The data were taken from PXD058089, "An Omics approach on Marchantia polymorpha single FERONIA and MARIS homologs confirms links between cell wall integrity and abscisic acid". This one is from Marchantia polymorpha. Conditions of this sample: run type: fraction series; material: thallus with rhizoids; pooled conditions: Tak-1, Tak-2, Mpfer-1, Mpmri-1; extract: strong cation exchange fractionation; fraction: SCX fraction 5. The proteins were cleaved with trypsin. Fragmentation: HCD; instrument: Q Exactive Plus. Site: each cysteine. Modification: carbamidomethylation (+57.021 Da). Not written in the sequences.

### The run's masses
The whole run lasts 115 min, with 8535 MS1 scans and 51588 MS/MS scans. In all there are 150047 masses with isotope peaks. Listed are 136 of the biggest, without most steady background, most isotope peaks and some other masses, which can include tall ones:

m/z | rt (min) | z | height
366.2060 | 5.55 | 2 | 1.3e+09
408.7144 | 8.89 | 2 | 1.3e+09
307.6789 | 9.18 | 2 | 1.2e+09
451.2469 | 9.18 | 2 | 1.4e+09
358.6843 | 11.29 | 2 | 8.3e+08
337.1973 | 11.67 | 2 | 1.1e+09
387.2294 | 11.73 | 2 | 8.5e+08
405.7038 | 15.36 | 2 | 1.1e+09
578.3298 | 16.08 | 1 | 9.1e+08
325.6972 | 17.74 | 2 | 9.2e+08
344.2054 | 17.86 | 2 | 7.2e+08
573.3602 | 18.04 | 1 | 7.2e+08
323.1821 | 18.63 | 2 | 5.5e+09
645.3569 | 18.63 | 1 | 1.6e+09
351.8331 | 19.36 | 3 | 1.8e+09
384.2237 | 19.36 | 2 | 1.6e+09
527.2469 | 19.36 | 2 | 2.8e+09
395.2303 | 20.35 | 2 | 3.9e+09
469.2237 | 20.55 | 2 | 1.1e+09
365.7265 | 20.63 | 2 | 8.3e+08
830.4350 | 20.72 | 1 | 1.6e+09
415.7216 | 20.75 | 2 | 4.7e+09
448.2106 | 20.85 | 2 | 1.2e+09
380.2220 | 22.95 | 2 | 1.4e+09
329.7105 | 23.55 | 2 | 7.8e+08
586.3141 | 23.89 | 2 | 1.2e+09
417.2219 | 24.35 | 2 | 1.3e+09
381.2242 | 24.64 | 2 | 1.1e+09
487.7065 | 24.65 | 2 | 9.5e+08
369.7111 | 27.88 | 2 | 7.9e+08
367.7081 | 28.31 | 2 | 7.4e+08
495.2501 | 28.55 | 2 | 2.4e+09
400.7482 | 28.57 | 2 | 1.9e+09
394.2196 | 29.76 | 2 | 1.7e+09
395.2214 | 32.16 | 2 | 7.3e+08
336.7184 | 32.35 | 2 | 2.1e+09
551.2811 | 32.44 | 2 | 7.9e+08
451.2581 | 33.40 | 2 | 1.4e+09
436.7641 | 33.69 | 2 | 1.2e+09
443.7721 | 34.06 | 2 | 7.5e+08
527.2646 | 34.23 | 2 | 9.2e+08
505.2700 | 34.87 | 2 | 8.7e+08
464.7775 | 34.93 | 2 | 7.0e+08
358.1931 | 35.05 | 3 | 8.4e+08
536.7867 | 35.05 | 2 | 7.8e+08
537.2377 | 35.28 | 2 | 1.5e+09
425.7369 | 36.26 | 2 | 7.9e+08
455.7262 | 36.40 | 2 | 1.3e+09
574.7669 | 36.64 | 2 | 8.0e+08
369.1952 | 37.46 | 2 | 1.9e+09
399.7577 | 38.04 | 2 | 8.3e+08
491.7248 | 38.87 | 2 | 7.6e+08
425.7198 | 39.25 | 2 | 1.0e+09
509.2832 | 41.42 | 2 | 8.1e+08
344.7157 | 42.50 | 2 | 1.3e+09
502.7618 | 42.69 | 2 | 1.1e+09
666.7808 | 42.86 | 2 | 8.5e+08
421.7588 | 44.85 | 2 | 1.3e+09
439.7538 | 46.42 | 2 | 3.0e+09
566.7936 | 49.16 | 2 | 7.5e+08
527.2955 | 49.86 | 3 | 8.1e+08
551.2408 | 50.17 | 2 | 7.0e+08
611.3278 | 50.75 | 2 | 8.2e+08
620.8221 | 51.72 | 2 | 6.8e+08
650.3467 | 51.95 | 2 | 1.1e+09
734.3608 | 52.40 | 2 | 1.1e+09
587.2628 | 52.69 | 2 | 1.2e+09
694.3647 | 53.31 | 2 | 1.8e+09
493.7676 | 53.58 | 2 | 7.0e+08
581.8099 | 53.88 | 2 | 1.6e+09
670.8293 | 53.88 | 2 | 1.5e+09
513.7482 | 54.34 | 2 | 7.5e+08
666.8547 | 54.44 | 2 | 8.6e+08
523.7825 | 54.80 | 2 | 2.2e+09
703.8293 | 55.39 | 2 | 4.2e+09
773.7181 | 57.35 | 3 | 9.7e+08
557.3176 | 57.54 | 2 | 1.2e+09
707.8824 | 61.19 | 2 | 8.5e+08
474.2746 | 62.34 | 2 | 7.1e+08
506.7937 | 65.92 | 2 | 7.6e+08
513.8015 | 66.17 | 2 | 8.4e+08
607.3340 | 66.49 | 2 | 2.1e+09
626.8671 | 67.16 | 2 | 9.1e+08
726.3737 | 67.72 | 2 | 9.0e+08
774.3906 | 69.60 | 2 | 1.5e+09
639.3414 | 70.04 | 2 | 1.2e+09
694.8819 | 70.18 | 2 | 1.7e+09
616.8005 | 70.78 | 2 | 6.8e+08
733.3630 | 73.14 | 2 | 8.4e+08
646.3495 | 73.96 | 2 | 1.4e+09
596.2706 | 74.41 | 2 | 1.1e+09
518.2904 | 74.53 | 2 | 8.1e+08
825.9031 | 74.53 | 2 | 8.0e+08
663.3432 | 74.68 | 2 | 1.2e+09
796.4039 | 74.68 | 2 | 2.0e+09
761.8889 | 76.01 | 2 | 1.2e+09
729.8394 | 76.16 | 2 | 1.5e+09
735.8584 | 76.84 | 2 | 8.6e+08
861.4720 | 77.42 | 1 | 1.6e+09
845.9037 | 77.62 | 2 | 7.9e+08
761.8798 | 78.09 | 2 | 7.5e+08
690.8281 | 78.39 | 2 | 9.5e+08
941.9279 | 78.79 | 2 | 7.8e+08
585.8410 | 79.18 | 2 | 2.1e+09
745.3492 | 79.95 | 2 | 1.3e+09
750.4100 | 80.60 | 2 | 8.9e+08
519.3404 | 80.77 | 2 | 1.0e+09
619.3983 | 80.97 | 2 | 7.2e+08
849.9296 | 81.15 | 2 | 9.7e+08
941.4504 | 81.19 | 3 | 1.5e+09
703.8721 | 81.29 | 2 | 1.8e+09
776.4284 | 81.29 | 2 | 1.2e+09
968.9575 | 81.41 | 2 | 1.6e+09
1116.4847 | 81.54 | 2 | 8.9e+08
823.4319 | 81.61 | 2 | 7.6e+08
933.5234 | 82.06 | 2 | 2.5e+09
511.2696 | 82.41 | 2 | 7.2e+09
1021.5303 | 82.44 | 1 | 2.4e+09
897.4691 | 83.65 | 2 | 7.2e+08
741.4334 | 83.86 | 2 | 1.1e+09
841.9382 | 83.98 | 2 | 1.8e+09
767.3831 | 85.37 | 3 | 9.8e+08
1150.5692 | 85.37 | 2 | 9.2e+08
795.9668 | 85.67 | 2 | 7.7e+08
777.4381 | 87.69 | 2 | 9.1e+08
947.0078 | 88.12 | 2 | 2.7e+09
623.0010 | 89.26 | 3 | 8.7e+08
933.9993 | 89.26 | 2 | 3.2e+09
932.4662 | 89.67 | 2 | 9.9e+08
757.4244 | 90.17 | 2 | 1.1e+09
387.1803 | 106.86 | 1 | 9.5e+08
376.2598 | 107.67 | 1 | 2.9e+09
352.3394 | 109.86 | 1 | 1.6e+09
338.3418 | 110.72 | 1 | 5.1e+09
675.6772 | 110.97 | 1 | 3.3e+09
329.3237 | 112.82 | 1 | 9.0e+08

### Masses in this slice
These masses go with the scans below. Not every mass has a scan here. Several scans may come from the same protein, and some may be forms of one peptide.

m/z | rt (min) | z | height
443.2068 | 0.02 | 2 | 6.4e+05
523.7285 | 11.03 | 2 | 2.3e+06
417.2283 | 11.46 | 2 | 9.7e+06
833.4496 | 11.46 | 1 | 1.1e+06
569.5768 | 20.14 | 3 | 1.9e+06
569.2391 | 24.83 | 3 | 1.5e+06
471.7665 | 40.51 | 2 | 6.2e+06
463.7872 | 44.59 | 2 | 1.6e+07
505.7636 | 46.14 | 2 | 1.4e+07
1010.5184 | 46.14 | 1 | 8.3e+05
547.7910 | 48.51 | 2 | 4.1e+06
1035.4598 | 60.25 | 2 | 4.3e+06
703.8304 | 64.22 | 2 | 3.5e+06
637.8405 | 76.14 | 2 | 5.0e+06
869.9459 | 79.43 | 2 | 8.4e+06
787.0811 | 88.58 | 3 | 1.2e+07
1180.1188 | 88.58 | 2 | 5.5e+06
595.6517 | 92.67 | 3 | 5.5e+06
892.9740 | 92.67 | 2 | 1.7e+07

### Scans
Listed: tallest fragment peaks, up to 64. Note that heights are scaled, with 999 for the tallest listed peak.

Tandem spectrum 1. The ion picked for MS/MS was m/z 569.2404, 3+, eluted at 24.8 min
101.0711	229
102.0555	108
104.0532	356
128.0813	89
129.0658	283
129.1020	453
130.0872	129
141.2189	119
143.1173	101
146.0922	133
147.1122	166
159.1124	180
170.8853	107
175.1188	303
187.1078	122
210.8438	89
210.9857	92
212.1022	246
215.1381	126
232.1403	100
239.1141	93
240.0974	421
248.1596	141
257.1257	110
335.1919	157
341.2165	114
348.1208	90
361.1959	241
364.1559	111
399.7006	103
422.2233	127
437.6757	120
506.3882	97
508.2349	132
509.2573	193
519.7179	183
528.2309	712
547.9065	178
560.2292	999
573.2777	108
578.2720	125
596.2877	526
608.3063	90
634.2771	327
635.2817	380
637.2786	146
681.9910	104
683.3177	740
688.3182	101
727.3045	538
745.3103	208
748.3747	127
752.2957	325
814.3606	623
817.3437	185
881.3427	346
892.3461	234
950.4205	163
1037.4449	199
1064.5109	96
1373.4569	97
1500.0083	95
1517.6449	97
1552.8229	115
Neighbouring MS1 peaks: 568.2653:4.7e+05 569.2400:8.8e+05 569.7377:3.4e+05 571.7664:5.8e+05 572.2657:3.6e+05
What each peak is: E immonium 102.0555, M immonium 104.0532, y1-18 129.1020, y1-17 130.0872, y1 147.1122, y2 248.1596, y3 335.1919, b7-18^2+ 364.1559, y4 422.2233, b8-18^2+ 437.6757, y5 509.2573, parent-64^3+ 547.9065, y6-18 578.2720, y6 596.2877, y7 683.3177, b7-18 727.3045, b7 745.3103, y8 814.3606, b8 892.3461
Best candidate: KEGMDPSM(ox)MSSSSSTK
Reliability: strong

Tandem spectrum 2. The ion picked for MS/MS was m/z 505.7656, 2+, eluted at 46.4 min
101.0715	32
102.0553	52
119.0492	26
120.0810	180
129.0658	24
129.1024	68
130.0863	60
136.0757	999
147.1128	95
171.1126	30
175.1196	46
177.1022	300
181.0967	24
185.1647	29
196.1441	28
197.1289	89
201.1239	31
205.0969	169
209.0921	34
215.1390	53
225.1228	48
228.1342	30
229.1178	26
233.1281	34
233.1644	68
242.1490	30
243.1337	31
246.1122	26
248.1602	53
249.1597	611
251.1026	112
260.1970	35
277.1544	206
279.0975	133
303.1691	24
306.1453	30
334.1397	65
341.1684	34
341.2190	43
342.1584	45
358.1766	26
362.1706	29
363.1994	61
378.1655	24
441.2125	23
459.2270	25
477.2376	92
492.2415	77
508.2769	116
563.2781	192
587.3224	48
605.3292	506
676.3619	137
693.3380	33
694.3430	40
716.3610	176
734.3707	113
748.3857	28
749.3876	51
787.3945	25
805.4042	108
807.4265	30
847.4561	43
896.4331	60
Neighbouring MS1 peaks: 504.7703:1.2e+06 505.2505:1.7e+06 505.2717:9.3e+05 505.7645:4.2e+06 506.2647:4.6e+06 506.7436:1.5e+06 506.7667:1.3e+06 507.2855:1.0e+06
What each peak is: E immonium 102.0553, y1-18 129.1024, y1-17 130.0863, Y immonium 136.0757, y1 147.1128, internal LE-28 215.1390, internal LE-18 225.1228, internal LE 243.1337, y2 248.1602, a2 249.1597, b2 277.1544, y5^2+ 303.1691, internal PPY 358.1766, internal PYT 362.1706, internal PPYT 459.2270, y4 508.2769, y5-18 587.3224, y5 605.3292, y6-18 716.3610, y6 734.3707, y7 847.4561
Best candidate: YLEPPYTK
Reliability: very strong
Further peaks fit a co-eluting peptide: GFELAESTR (2+), giving y1 175.1196, b2 205.0969, b3 334.1397, y3 363.1994, y4 492.2415, y5 563.2781, y6 676.3619, y7 805.4042

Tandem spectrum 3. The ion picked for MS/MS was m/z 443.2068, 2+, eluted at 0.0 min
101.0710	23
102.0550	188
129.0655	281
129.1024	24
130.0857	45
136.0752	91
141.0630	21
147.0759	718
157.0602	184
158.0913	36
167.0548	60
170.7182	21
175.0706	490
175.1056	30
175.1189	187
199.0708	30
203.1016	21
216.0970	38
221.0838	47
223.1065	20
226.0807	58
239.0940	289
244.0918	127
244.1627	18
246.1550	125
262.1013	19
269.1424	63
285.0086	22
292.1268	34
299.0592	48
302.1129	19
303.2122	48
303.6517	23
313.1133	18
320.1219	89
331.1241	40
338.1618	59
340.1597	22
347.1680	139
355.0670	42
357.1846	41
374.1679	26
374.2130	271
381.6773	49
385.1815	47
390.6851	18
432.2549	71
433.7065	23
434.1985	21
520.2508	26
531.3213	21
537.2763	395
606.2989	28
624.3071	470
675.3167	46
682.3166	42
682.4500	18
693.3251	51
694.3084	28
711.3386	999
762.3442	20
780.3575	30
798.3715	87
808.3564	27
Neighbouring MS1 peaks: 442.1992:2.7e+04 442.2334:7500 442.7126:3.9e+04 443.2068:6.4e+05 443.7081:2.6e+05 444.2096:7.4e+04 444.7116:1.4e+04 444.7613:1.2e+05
What each peak is: Q immonium 101.0710, Y immonium 136.0752, a2 147.0759, b2-18 157.0602, y1-17 158.0913, b2 175.0706, y1 175.1189, b3-18 244.0918, y2 246.1550, b3 262.1013, y4^2+ 269.1424, internal YQ 292.1268, y5-18^2+ 303.6517, b4-18 331.1241, y6-18^2+ 347.1680, y3-17 357.1846, y3 374.2130, y7-18^2+ 390.6851, parent-18^2+ 434.1985, y4-17 520.2508, y4 537.2763, y5-18 606.2989, y5 624.3071, y6-18 693.3251, y6-17 694.3084, y6 711.3386, y7-18 780.3575, y7 798.3715
Best candidate: SSSSYQAR
Reliability: very strong

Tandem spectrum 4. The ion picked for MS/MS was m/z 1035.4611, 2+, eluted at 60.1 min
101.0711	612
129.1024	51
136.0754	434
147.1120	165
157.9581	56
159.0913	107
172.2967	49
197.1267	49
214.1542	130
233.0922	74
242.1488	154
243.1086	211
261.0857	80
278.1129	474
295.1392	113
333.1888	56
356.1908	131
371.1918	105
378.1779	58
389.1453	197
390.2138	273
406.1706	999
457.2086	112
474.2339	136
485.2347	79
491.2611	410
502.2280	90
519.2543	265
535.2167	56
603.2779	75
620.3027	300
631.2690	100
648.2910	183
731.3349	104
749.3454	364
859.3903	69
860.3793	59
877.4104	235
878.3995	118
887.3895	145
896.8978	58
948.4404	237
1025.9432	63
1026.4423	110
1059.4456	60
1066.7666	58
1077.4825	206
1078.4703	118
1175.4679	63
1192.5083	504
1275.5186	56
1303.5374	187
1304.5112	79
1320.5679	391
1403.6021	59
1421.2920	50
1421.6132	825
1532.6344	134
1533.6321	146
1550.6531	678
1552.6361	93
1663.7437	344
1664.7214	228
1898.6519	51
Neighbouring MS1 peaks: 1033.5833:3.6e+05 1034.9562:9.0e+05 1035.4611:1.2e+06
What each peak is: nothing assigned
Best candidate: none found

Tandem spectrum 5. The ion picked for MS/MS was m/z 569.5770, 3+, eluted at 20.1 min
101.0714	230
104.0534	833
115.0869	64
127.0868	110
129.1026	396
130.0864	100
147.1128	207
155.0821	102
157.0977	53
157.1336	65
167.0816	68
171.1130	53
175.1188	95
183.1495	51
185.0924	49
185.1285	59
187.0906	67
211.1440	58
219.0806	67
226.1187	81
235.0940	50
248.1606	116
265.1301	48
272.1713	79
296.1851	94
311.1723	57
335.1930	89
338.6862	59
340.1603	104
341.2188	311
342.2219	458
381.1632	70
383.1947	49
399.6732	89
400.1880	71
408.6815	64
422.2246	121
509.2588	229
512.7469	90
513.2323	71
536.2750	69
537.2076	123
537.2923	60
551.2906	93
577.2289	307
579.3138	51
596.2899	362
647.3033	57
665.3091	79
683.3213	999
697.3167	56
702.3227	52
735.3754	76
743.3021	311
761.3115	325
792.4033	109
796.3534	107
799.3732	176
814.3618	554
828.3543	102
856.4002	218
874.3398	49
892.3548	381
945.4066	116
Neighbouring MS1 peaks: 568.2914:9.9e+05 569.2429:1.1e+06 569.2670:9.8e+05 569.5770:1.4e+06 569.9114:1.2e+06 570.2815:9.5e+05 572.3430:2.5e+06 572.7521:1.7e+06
What each peak is: M immonium 104.0534, y1-18 129.1026, y1-17 130.0864, y1 147.1128, internal PS-28 157.0977, internal PS-18 167.0816, internal PS 185.0924, internal SM 219.0806, y2 248.1606, y3 335.1930, b7^2+ 381.1632, y4 422.2246, y5 509.2588, b5-64 513.2323, b5 577.2289, y6 596.2899, y7-18 665.3091, y7 683.3213, b7-64 697.3167, b7-18 743.3021, b7 761.3115, y8-18 796.3534, y8 814.3618, b8-64 828.3543, b8-18 874.3398, b8 892.3548, y9 945.4066
Best candidate: KEGM(ox)DPSMMSSSSSTK via the M+1 peak
Reliability: very strong

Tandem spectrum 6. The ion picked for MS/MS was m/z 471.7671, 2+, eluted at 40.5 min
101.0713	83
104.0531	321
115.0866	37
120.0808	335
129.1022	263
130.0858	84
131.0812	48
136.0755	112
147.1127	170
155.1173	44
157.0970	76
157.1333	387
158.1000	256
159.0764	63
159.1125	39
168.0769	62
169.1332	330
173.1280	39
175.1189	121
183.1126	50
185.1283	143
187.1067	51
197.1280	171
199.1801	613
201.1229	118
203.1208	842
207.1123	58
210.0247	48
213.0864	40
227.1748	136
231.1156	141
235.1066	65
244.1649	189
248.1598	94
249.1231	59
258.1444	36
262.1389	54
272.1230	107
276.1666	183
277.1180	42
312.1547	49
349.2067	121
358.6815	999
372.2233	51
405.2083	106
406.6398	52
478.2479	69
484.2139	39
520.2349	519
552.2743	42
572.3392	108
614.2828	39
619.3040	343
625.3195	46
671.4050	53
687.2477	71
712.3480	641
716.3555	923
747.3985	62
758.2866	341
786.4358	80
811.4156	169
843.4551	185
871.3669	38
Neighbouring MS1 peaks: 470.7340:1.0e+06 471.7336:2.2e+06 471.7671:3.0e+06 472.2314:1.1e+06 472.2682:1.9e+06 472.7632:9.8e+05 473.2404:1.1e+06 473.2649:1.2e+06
What each peak is: a2 129.1022, y1-17 130.0858, y1 147.1127, b2 157.0970, y2 244.1649, b3 272.1230, y4 372.2233, y6 572.3392, y7 671.4050, y8 786.4358, y9 843.4551
Best candidate: VGDVSLGAPK
Reliability: strong
Other candidates: LIPVDETR (very weak)
More than one peptide fits the precursor and some of the fragments.
Further peaks fit a co-eluting peptide: MVSFETTK (2+), giving b2 231.1156, y2 248.1598, y3 349.2067, y4 478.2479, y5 625.3195, y6 712.3480, y7 811.4156

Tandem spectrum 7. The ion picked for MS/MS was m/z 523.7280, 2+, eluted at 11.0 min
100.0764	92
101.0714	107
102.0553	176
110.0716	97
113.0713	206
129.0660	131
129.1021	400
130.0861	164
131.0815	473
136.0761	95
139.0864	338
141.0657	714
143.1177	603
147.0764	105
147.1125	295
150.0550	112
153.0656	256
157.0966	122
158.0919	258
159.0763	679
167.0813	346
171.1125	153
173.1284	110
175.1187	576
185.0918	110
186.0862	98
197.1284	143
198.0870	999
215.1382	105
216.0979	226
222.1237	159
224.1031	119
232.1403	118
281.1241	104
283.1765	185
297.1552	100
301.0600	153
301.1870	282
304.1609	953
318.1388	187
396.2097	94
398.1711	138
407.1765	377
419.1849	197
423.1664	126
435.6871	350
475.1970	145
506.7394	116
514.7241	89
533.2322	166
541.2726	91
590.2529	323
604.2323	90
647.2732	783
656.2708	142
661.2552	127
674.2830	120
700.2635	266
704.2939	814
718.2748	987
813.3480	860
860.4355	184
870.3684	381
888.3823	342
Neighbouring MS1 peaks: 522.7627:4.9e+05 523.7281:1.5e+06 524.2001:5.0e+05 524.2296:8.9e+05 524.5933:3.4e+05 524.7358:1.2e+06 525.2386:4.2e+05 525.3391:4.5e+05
What each peak is: nothing assigned
Best candidate: no confident match

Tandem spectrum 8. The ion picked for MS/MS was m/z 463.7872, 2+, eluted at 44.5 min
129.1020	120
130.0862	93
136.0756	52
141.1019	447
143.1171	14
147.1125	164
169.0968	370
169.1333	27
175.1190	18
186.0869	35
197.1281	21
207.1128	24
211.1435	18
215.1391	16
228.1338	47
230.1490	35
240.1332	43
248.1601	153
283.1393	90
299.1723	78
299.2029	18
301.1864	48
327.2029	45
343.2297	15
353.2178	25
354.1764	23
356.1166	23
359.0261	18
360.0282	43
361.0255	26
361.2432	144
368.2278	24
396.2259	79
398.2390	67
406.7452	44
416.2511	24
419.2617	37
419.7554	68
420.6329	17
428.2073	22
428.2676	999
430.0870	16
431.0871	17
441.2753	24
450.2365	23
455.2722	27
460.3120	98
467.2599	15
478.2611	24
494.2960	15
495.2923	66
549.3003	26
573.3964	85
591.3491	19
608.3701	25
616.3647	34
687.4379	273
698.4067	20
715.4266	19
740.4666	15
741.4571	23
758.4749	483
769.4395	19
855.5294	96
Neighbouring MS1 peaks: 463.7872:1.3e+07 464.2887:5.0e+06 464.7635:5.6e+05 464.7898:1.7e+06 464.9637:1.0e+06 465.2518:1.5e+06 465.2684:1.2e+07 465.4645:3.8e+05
What each peak is: y1-18 129.1020, y1-17 130.0862, a2 141.1019, y1 147.1125, b2 169.0968, internal AN 186.0869, internal LT-18 197.1281, internal LT 215.1391, internal NL 228.1338, y2-18 230.1490, b3 240.1332, y2 248.1601, internal PAN 283.1393, internal ANL 299.1723, internal NLV 327.2029, y3-18 343.2297, b4 354.1764, y3 361.2432, internal PANL 396.2259, internal ANLV 398.2390, y8-18^2+ 419.2617, y8-17^2+ 419.7554, y8^2+ 428.2676, b5-17 450.2365, parent-17^2+ 455.2722, y4 460.3120, b5 467.2599, internal PANLV 495.2923, b6-17 549.3003, y5 573.3964, y6 687.4379, y7-18 740.4666, y7 758.4749, y8 855.5294
Best candidate: APANLVLTK
Reliability: very strong

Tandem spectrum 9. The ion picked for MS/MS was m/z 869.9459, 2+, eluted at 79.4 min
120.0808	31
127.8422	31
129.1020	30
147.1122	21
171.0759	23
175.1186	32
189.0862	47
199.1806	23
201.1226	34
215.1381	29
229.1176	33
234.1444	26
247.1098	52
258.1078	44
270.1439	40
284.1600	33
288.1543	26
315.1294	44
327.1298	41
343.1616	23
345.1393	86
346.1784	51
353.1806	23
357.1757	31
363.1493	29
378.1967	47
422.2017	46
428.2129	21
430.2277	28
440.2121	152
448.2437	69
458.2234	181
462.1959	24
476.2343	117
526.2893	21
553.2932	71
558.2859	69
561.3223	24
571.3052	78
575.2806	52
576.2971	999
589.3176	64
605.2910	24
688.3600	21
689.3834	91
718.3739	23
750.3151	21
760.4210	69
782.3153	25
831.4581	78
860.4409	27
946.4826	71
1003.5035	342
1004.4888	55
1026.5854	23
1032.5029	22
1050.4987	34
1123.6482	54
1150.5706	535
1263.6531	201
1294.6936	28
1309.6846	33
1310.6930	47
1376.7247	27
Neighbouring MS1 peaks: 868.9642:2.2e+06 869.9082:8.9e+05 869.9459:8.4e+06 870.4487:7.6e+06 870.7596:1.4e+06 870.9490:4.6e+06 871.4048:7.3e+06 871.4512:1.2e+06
What each peak is: F immonium 120.0808, y1-18 129.1020, y1 147.1122, b2-18 171.0759, b2 189.0862, internal SL 201.1226, y2 234.1444, b3-18 258.1078, internal SSL-18 270.1439, internal SSL 288.1543, internal GDAA 315.1294, internal PTGS 343.1616, b4-18 345.1393, b4 363.1493, y4 378.1967, b5-18 458.2234, b5 476.2343, y6-18 558.2859, a6 561.3223, b6-18 571.3052, y6 576.2971, b6 589.3176, y7 689.3834, b7-18 718.3739, y8 760.4210, y9 831.4581, y10 946.4826, y11 1003.5035, b11-18 1032.5029, b11 1050.4987, y12 1150.5706, y13 1263.6531
Best candidate: TSSSLIFGDAAIPTGSSK
Reliability: very strong

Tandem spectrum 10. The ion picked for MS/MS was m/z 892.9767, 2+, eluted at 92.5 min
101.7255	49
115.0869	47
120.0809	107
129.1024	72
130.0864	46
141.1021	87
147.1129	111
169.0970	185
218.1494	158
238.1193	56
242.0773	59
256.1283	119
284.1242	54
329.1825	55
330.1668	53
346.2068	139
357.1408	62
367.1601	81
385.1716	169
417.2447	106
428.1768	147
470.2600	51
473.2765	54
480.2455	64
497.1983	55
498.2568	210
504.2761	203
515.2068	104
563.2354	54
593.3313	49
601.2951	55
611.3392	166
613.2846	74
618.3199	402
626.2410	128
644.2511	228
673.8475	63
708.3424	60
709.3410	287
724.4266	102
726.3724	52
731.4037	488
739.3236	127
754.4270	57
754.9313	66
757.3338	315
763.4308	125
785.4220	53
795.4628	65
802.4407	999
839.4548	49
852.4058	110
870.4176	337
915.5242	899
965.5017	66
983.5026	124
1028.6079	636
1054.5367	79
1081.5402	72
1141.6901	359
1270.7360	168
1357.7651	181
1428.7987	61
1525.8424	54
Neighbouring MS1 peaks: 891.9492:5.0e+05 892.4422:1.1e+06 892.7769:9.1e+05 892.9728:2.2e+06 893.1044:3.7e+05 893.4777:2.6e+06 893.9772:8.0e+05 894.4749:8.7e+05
What each peak is: y1-18 129.1024, y1-17 130.0864, internal PA-28 141.1021, y1 147.1129, internal PA 169.0970, y2 218.1494, internal PAS-18 238.1193, b3-18 242.0773, internal PAS 256.1283, internal DPA 284.1242, y3-17 329.1825, internal SEL 330.1668, y3 346.2068, b4 357.1408, internal PASE 385.1716, y4 417.2447, b5 428.1768, b6-18 497.1983, internal PASEL 498.2568, y5 504.2761, b6 515.2068, y6-17 601.2951, internal PASELL 611.3392, y6 618.3199, b7-18 626.2410, b7 644.2511, y7 731.4037, b8-18 739.3236, y15-18^2+ 754.4270, y15-18^2+ isotope 754.9313, b8 757.3338, y15^2+ 763.4308, y8 802.4407, b9-18 852.4058, b9 870.4176, y9 915.5242, b10 983.5026, y10 1028.6079, b11 1054.5367, y11 1141.6901, y12 1270.7360, y13 1357.7651, y14 1428.7987, y15 1525.8424
Best candidate: GSDPASELLLALNSAQAK
Reliability: very strong

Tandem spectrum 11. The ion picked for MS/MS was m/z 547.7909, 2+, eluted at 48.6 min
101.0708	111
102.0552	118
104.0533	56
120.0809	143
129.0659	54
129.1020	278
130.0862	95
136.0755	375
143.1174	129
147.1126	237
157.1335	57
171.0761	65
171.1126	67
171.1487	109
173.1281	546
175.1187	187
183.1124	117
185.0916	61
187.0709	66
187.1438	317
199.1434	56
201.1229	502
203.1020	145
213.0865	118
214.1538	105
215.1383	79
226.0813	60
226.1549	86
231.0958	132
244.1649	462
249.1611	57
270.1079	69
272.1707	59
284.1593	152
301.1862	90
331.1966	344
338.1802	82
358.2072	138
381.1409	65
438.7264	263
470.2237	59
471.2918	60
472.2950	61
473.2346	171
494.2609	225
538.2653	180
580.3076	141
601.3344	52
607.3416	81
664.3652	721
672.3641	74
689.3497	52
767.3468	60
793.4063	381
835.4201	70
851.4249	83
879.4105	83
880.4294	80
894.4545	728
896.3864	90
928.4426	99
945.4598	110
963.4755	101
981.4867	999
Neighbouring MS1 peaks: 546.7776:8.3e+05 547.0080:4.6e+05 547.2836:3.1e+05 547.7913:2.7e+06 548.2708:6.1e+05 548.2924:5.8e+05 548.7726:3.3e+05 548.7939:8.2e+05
What each peak is: E immonium 102.0552, y1-18 129.1020, y1-17 130.0862, Y immonium 136.0755, internal GL-28 143.1174, y1 147.1126, internal GL 171.1126, a2 173.1281, b2-18 183.1124, internal SP 185.0916, internal EG 187.0709, b2 201.1229, internal TE-28 203.1020, internal TE-18 213.0865, y2-18 226.1549, internal TE 231.0958, y2 244.1649, b3-18 284.1593, y3 331.1966, y8-18^2+ 438.7264, b5-18 470.2237, y4 494.2609, y5 607.3416, y6 664.3652, y7 793.4063, y8 894.4545, y9-18 963.4755, y9 981.4867
Best candidate: ISTEGLYSPK
Reliability: very strong

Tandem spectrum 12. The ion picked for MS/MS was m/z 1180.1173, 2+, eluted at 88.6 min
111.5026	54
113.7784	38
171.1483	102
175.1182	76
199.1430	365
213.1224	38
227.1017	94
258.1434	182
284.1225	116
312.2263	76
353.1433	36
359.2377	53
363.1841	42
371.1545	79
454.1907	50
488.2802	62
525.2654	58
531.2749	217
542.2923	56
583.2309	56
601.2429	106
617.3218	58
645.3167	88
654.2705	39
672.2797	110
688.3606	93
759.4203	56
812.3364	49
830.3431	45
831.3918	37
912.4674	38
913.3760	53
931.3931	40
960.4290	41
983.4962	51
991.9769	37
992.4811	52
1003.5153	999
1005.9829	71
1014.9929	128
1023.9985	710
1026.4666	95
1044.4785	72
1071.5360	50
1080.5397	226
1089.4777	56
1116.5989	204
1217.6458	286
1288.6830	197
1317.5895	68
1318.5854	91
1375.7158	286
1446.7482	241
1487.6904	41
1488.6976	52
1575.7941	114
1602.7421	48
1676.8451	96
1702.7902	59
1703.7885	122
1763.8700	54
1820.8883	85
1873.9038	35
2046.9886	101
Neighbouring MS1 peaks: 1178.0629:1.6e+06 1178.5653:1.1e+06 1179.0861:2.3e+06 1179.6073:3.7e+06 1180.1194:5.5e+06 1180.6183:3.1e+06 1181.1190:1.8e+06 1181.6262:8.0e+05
What each peak is: a2 171.1483, y1 175.1182, b2 199.1430, internal PE 227.1017, internal PEG 284.1225, b3 312.2263, y3 359.2377, internal PEGS 371.1545, y4 488.2802, internal PEGSTE 601.2429, y5 617.3218, y6 688.3606, b9 912.4674, b10 983.4962, y9 1003.5153, y20-18^2+ 1014.9929, y20^2+ 1023.9985, y21-18^2+ 1071.5360, y21^2+ 1080.5397, y10 1116.5989, y11 1217.6458, y12 1288.6830, y13 1375.7158, y14 1446.7482, y15 1575.7941, y16 1676.8451, y17 1763.8700, y18 1820.8883, y20 2046.9886
Best candidate: VVLPEGSTEASATLPFAAEEALR via the M+1 peak
Reliability: very strong

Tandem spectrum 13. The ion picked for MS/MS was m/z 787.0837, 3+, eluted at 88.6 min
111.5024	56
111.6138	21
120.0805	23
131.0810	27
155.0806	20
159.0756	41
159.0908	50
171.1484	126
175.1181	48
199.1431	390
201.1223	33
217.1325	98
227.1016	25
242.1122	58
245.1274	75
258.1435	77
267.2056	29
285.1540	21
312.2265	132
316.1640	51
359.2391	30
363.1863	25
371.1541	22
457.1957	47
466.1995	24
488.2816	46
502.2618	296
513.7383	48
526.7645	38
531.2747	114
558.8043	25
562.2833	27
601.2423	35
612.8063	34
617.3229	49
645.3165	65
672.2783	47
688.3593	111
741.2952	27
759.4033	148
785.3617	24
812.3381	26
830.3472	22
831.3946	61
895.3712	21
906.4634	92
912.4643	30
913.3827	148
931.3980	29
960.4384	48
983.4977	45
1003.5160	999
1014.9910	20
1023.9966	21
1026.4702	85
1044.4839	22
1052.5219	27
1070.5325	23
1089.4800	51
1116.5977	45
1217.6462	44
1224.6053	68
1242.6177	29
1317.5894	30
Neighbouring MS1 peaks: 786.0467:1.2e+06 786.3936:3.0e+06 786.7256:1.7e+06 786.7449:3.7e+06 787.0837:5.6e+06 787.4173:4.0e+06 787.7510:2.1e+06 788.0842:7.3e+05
What each peak is: F immonium 120.0805, internal AS-28 131.0810, internal AS 159.0756, a2 171.1484, y1 175.1181, b2 199.1431, internal PF-28 217.1325, internal PE 227.1016, internal PF 245.1274, b3 312.2265, internal PFA 316.1640, y3 359.2391, internal PEGS 371.1541, y4 488.2816, y9^2+ 502.2618, y10^2+ 558.8043, internal PEGSTE 601.2423, y5 617.3229, y6 688.3593, y7 759.4033, y8 906.4634, b9 912.4643, b10 983.4977, y9 1003.5160, y20-18^2+ 1014.9910, y20^2+ 1023.9966, b11-18 1052.5219, b11 1070.5325, y10 1116.5977, y11 1217.6462, b13-18 1224.6053, b13 1242.6177
Best candidate: VVLPEGSTEASATLPFAAEEALR via the M+1 peak
Reliability: strong

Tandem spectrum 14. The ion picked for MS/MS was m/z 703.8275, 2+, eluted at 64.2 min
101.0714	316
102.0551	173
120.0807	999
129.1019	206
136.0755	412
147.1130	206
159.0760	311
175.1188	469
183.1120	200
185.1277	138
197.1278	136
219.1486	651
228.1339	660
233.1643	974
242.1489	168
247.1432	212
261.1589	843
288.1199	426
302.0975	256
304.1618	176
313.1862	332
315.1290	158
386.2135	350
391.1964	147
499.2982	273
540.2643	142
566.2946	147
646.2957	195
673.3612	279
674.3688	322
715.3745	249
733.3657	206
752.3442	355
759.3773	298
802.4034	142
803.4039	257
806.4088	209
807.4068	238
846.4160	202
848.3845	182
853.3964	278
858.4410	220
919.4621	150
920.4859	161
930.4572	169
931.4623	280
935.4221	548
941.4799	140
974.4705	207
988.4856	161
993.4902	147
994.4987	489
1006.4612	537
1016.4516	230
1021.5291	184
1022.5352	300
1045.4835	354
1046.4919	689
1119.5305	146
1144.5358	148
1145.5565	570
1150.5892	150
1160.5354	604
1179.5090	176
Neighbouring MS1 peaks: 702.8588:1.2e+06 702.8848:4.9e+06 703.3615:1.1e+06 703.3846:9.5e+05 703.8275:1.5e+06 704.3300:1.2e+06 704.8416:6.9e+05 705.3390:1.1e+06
What each peak is: E immonium 102.0551, y1-18 129.1019, Y immonium 136.0755, y1 147.1130, b2 228.1339, b3 391.1964, y4 540.2643, y6 752.3442, y7 853.3964, y8 1016.4516, y9 1179.5090
Best candidate: LNYYTPDYETK
Reliability: strong
Further peaks fit a co-eluting peptide: FLVDQEGNVVER (2+), giving y1 175.1188, b2 261.1589, y2 304.1618, y6 673.3612, y7 802.4034, y8 930.4572, y9 1045.4835

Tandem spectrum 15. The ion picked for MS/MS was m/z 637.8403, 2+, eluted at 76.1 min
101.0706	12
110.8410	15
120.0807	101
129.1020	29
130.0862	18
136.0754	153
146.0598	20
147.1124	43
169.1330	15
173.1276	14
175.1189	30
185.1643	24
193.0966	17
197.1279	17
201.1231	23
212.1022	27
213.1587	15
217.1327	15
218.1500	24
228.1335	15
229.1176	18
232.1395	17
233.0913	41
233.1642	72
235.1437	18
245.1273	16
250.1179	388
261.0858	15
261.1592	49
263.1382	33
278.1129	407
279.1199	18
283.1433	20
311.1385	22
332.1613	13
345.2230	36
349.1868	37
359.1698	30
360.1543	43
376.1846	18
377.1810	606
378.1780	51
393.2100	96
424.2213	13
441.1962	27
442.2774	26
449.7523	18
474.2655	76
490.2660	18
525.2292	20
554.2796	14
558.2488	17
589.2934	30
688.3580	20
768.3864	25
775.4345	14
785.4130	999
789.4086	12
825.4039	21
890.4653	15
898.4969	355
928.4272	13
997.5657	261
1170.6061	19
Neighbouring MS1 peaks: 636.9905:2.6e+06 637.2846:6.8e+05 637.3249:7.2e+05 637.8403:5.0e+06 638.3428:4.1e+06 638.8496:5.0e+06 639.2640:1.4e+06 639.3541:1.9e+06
What each peak is: Y immonium 136.0754, internal PV-28 169.1330, y1 175.1189, internal VI-28 185.1643, internal PV 197.1279, internal VI 213.1587, y2 232.1395, internal YV-28 235.1437, a2 250.1179, b2-17 261.0858, internal YV 263.1382, b2 278.1129, y3 345.2230, a3 349.1868, b3-18 359.1698, b3-17 360.1543, b3 377.1810, y7^2+ 393.2100, internal PVDE 441.1962, y8^2+ 449.7523, y4 474.2655, b4 490.2660, internal PVDEI 554.2796, y5 589.2934, y6 688.3580, y7-17 768.3864, y7 785.4130, y8 898.4969, y9 997.5657
Best candidate: NYVIPVDEIGR
Reliability: very strong

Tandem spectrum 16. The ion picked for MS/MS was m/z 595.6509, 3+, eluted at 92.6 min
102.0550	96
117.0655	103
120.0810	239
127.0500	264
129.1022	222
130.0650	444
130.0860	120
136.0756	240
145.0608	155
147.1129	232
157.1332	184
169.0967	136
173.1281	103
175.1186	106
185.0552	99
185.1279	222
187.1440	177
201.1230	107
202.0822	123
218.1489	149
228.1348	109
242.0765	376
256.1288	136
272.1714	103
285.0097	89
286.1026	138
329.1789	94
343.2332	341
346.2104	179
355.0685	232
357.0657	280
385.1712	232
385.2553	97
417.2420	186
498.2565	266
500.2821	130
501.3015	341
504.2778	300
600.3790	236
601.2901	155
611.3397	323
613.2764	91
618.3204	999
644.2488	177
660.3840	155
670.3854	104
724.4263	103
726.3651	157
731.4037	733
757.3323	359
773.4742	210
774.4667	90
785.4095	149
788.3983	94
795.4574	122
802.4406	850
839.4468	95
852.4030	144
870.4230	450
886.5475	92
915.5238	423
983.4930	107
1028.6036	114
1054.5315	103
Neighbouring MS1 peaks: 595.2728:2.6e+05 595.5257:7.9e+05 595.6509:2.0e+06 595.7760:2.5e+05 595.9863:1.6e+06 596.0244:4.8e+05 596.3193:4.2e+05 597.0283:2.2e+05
The same neutral mass as scan 10, at another charge and at about the same time. Recurring here: that scan's y3, y4, y5, y6, y7, y8, y9 and y10.
What each peak is: E immonium 102.0550, a2 117.0655, b2-18 127.0500, y1-18 129.1022, y1-17 130.0860, b2 145.0608, y1 147.1129, internal LA-28 157.1332, internal PA 169.0967, internal LA 185.1279, y2-17 201.1230, internal NS 202.0822, y2 218.1489, internal LN 228.1348, b3-18 242.0765, internal PAS 256.1288, y3-17 329.1789, y3 346.2104, internal PASE 385.1712, y4 417.2420, internal PASEL 498.2565, y5 504.2778, y6-17 601.2901, internal PASELL 611.3397, y6 618.3204, b7 644.2488, y13-18^2+ 670.3854, y7 731.4037, b8 757.3323, y8-17 785.4095, y8 802.4406, b9-18 852.4030, b9 870.4230, y9 915.5238, b10 983.4930, y10 1028.6036, b11 1054.5315
Best candidate: GSDPASELLLALNSAQAK
Reliability: very strong

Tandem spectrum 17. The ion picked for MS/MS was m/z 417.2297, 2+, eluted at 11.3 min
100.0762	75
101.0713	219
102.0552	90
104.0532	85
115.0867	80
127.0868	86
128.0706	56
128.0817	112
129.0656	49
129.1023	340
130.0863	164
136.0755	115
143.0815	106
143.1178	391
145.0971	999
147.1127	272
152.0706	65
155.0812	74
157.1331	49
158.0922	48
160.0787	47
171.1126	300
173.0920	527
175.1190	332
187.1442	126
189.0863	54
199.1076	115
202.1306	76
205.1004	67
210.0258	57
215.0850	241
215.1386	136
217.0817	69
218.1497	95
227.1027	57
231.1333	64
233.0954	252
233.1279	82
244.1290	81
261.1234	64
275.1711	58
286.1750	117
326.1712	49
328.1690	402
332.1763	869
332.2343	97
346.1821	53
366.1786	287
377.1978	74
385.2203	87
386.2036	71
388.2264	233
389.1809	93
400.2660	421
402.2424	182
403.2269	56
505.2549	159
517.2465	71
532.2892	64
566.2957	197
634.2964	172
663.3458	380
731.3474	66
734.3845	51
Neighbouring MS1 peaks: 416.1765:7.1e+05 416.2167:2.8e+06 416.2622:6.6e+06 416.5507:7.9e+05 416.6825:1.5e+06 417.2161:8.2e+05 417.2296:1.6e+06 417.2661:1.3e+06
What each peak is: Q immonium 101.0713, y1-18 129.1023, y1-17 130.0863, Y immonium 136.0755, a2 143.1178, y1 147.1127, b2 171.1126, y2 275.1711, y5^2+ 332.1763, y3-18 385.2203, y3-17 386.2036, internal PYQ 389.1809, y3 403.2269, y4 566.2957, y5 663.3458, y6 734.3845
Best candidate: VAPYQQK
Reliability: strong
Further peaks fit a co-eluting peptide: TPEQAMR (2+), giving y1 175.1190, b2 199.1076, y3 377.1978, y4 505.2549, y5 634.2964, y6 731.3474

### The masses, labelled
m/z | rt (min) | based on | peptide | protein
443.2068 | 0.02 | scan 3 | SSSSYQAR | Dolichyl-diphosphooligosaccharide--protein glycosyltransferase subunit 1 (A0A176W6K3)
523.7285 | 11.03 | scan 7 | no label | -
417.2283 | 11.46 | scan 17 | VAPYQQK | Dolichyl-diphosphooligosaccharide--protein glycosyltransferase subunit 1 (A0A176W6K3)
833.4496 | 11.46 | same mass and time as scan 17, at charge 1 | VAPYQQK | Dolichyl-diphosphooligosaccharide--protein glycosyltransferase subunit 1 (A0A176W6K3)
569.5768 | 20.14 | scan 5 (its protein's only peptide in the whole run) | KEGM(ox)DPSMMSSSSSTK via the M+1 peak | Uncharacterized protein (A0A176VHW9) (rests on one peptide)
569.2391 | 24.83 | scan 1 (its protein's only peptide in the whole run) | KEGMDPSM(ox)MSSSSSTK | Uncharacterized protein (A0A176VHW9) (rests on one peptide)
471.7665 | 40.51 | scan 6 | VGDVSLGAPK | RING-type E3 ubiquitin transferase (A0AAF6B440)
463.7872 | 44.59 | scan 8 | APANLVLTK | Dolichyl-diphosphooligosaccharide--protein glycosyltransferase subunit 1 (A0A176W6K3)
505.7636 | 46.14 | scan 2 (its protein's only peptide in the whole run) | YLEPPYTK | Bifunctional inhibitor/plant lipid transfer protein/seed storage helical domain-containing protein (A0AAF6BVF1) (rests on one peptide)
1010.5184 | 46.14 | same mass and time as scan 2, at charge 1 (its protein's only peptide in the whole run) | YLEPPYTK | Bifunctional inhibitor/plant lipid transfer protein/seed storage helical domain-containing protein (A0AAF6BVF1) (rests on one peptide)
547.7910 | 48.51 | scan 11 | ISTEGLYSPK | RING-type E3 ubiquitin transferase (A0AAF6B440)
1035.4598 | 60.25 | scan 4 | no label | -
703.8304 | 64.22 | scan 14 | LNYYTPDYETK | a variant or close relative of rbcL
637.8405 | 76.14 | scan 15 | NYVIPVDEIGR | Peptidase A1 domain-containing protein (A0A176W4R2)
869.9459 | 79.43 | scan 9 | TSSSLIFGDAAIPTGSSK | Peptidase A1 domain-containing protein (A0A176W4R2)
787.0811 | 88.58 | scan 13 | VVLPEGSTEASATLPFAAEEALR via the M+1 peak | Dolichyl-diphosphooligosaccharide--protein glycosyltransferase subunit 1 (A0A176W6K3)
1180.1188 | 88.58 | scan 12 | VVLPEGSTEASATLPFAAEEALR via the M+1 peak | Dolichyl-diphosphooligosaccharide--protein glycosyltransferase subunit 1 (A0A176W6K3)
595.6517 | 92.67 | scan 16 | GSDPASELLLALNSAQAK | Dolichyl-diphosphooligosaccharide--protein glycosyltransferase subunit 1 (A0A176W6K3)
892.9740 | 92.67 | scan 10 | GSDPASELLLALNSAQAK | Dolichyl-diphosphooligosaccharide--protein glycosyltransferase subunit 1 (A0A176W6K3)

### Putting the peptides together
- Scans 3, 8, 10, 12, 13, 16 and 17: 5 peptides of Dolichyl-diphosphooligosaccharide--protein glycosyltransferase subunit 1 (AXG93_4476s1080, A0A176W6K3). These scans cover residues 26-34, 58-75, 374-396, 467-474 and 592-598 of its 615 residues.
- Scans 6 and 11: 2 peptides of RING-type E3 ubiquitin transferase (Mp_3g23800, A0AAF6B440). These scans cover residues 47-56 and 669-678 of its 1103 residues.
- Scans 9 and 15: 2 peptides of Peptidase A1 domain-containing protein (AXG93_3337s1050, A0A176W4R2). These scans cover residues 349-366 and 487-497 of its 539 residues.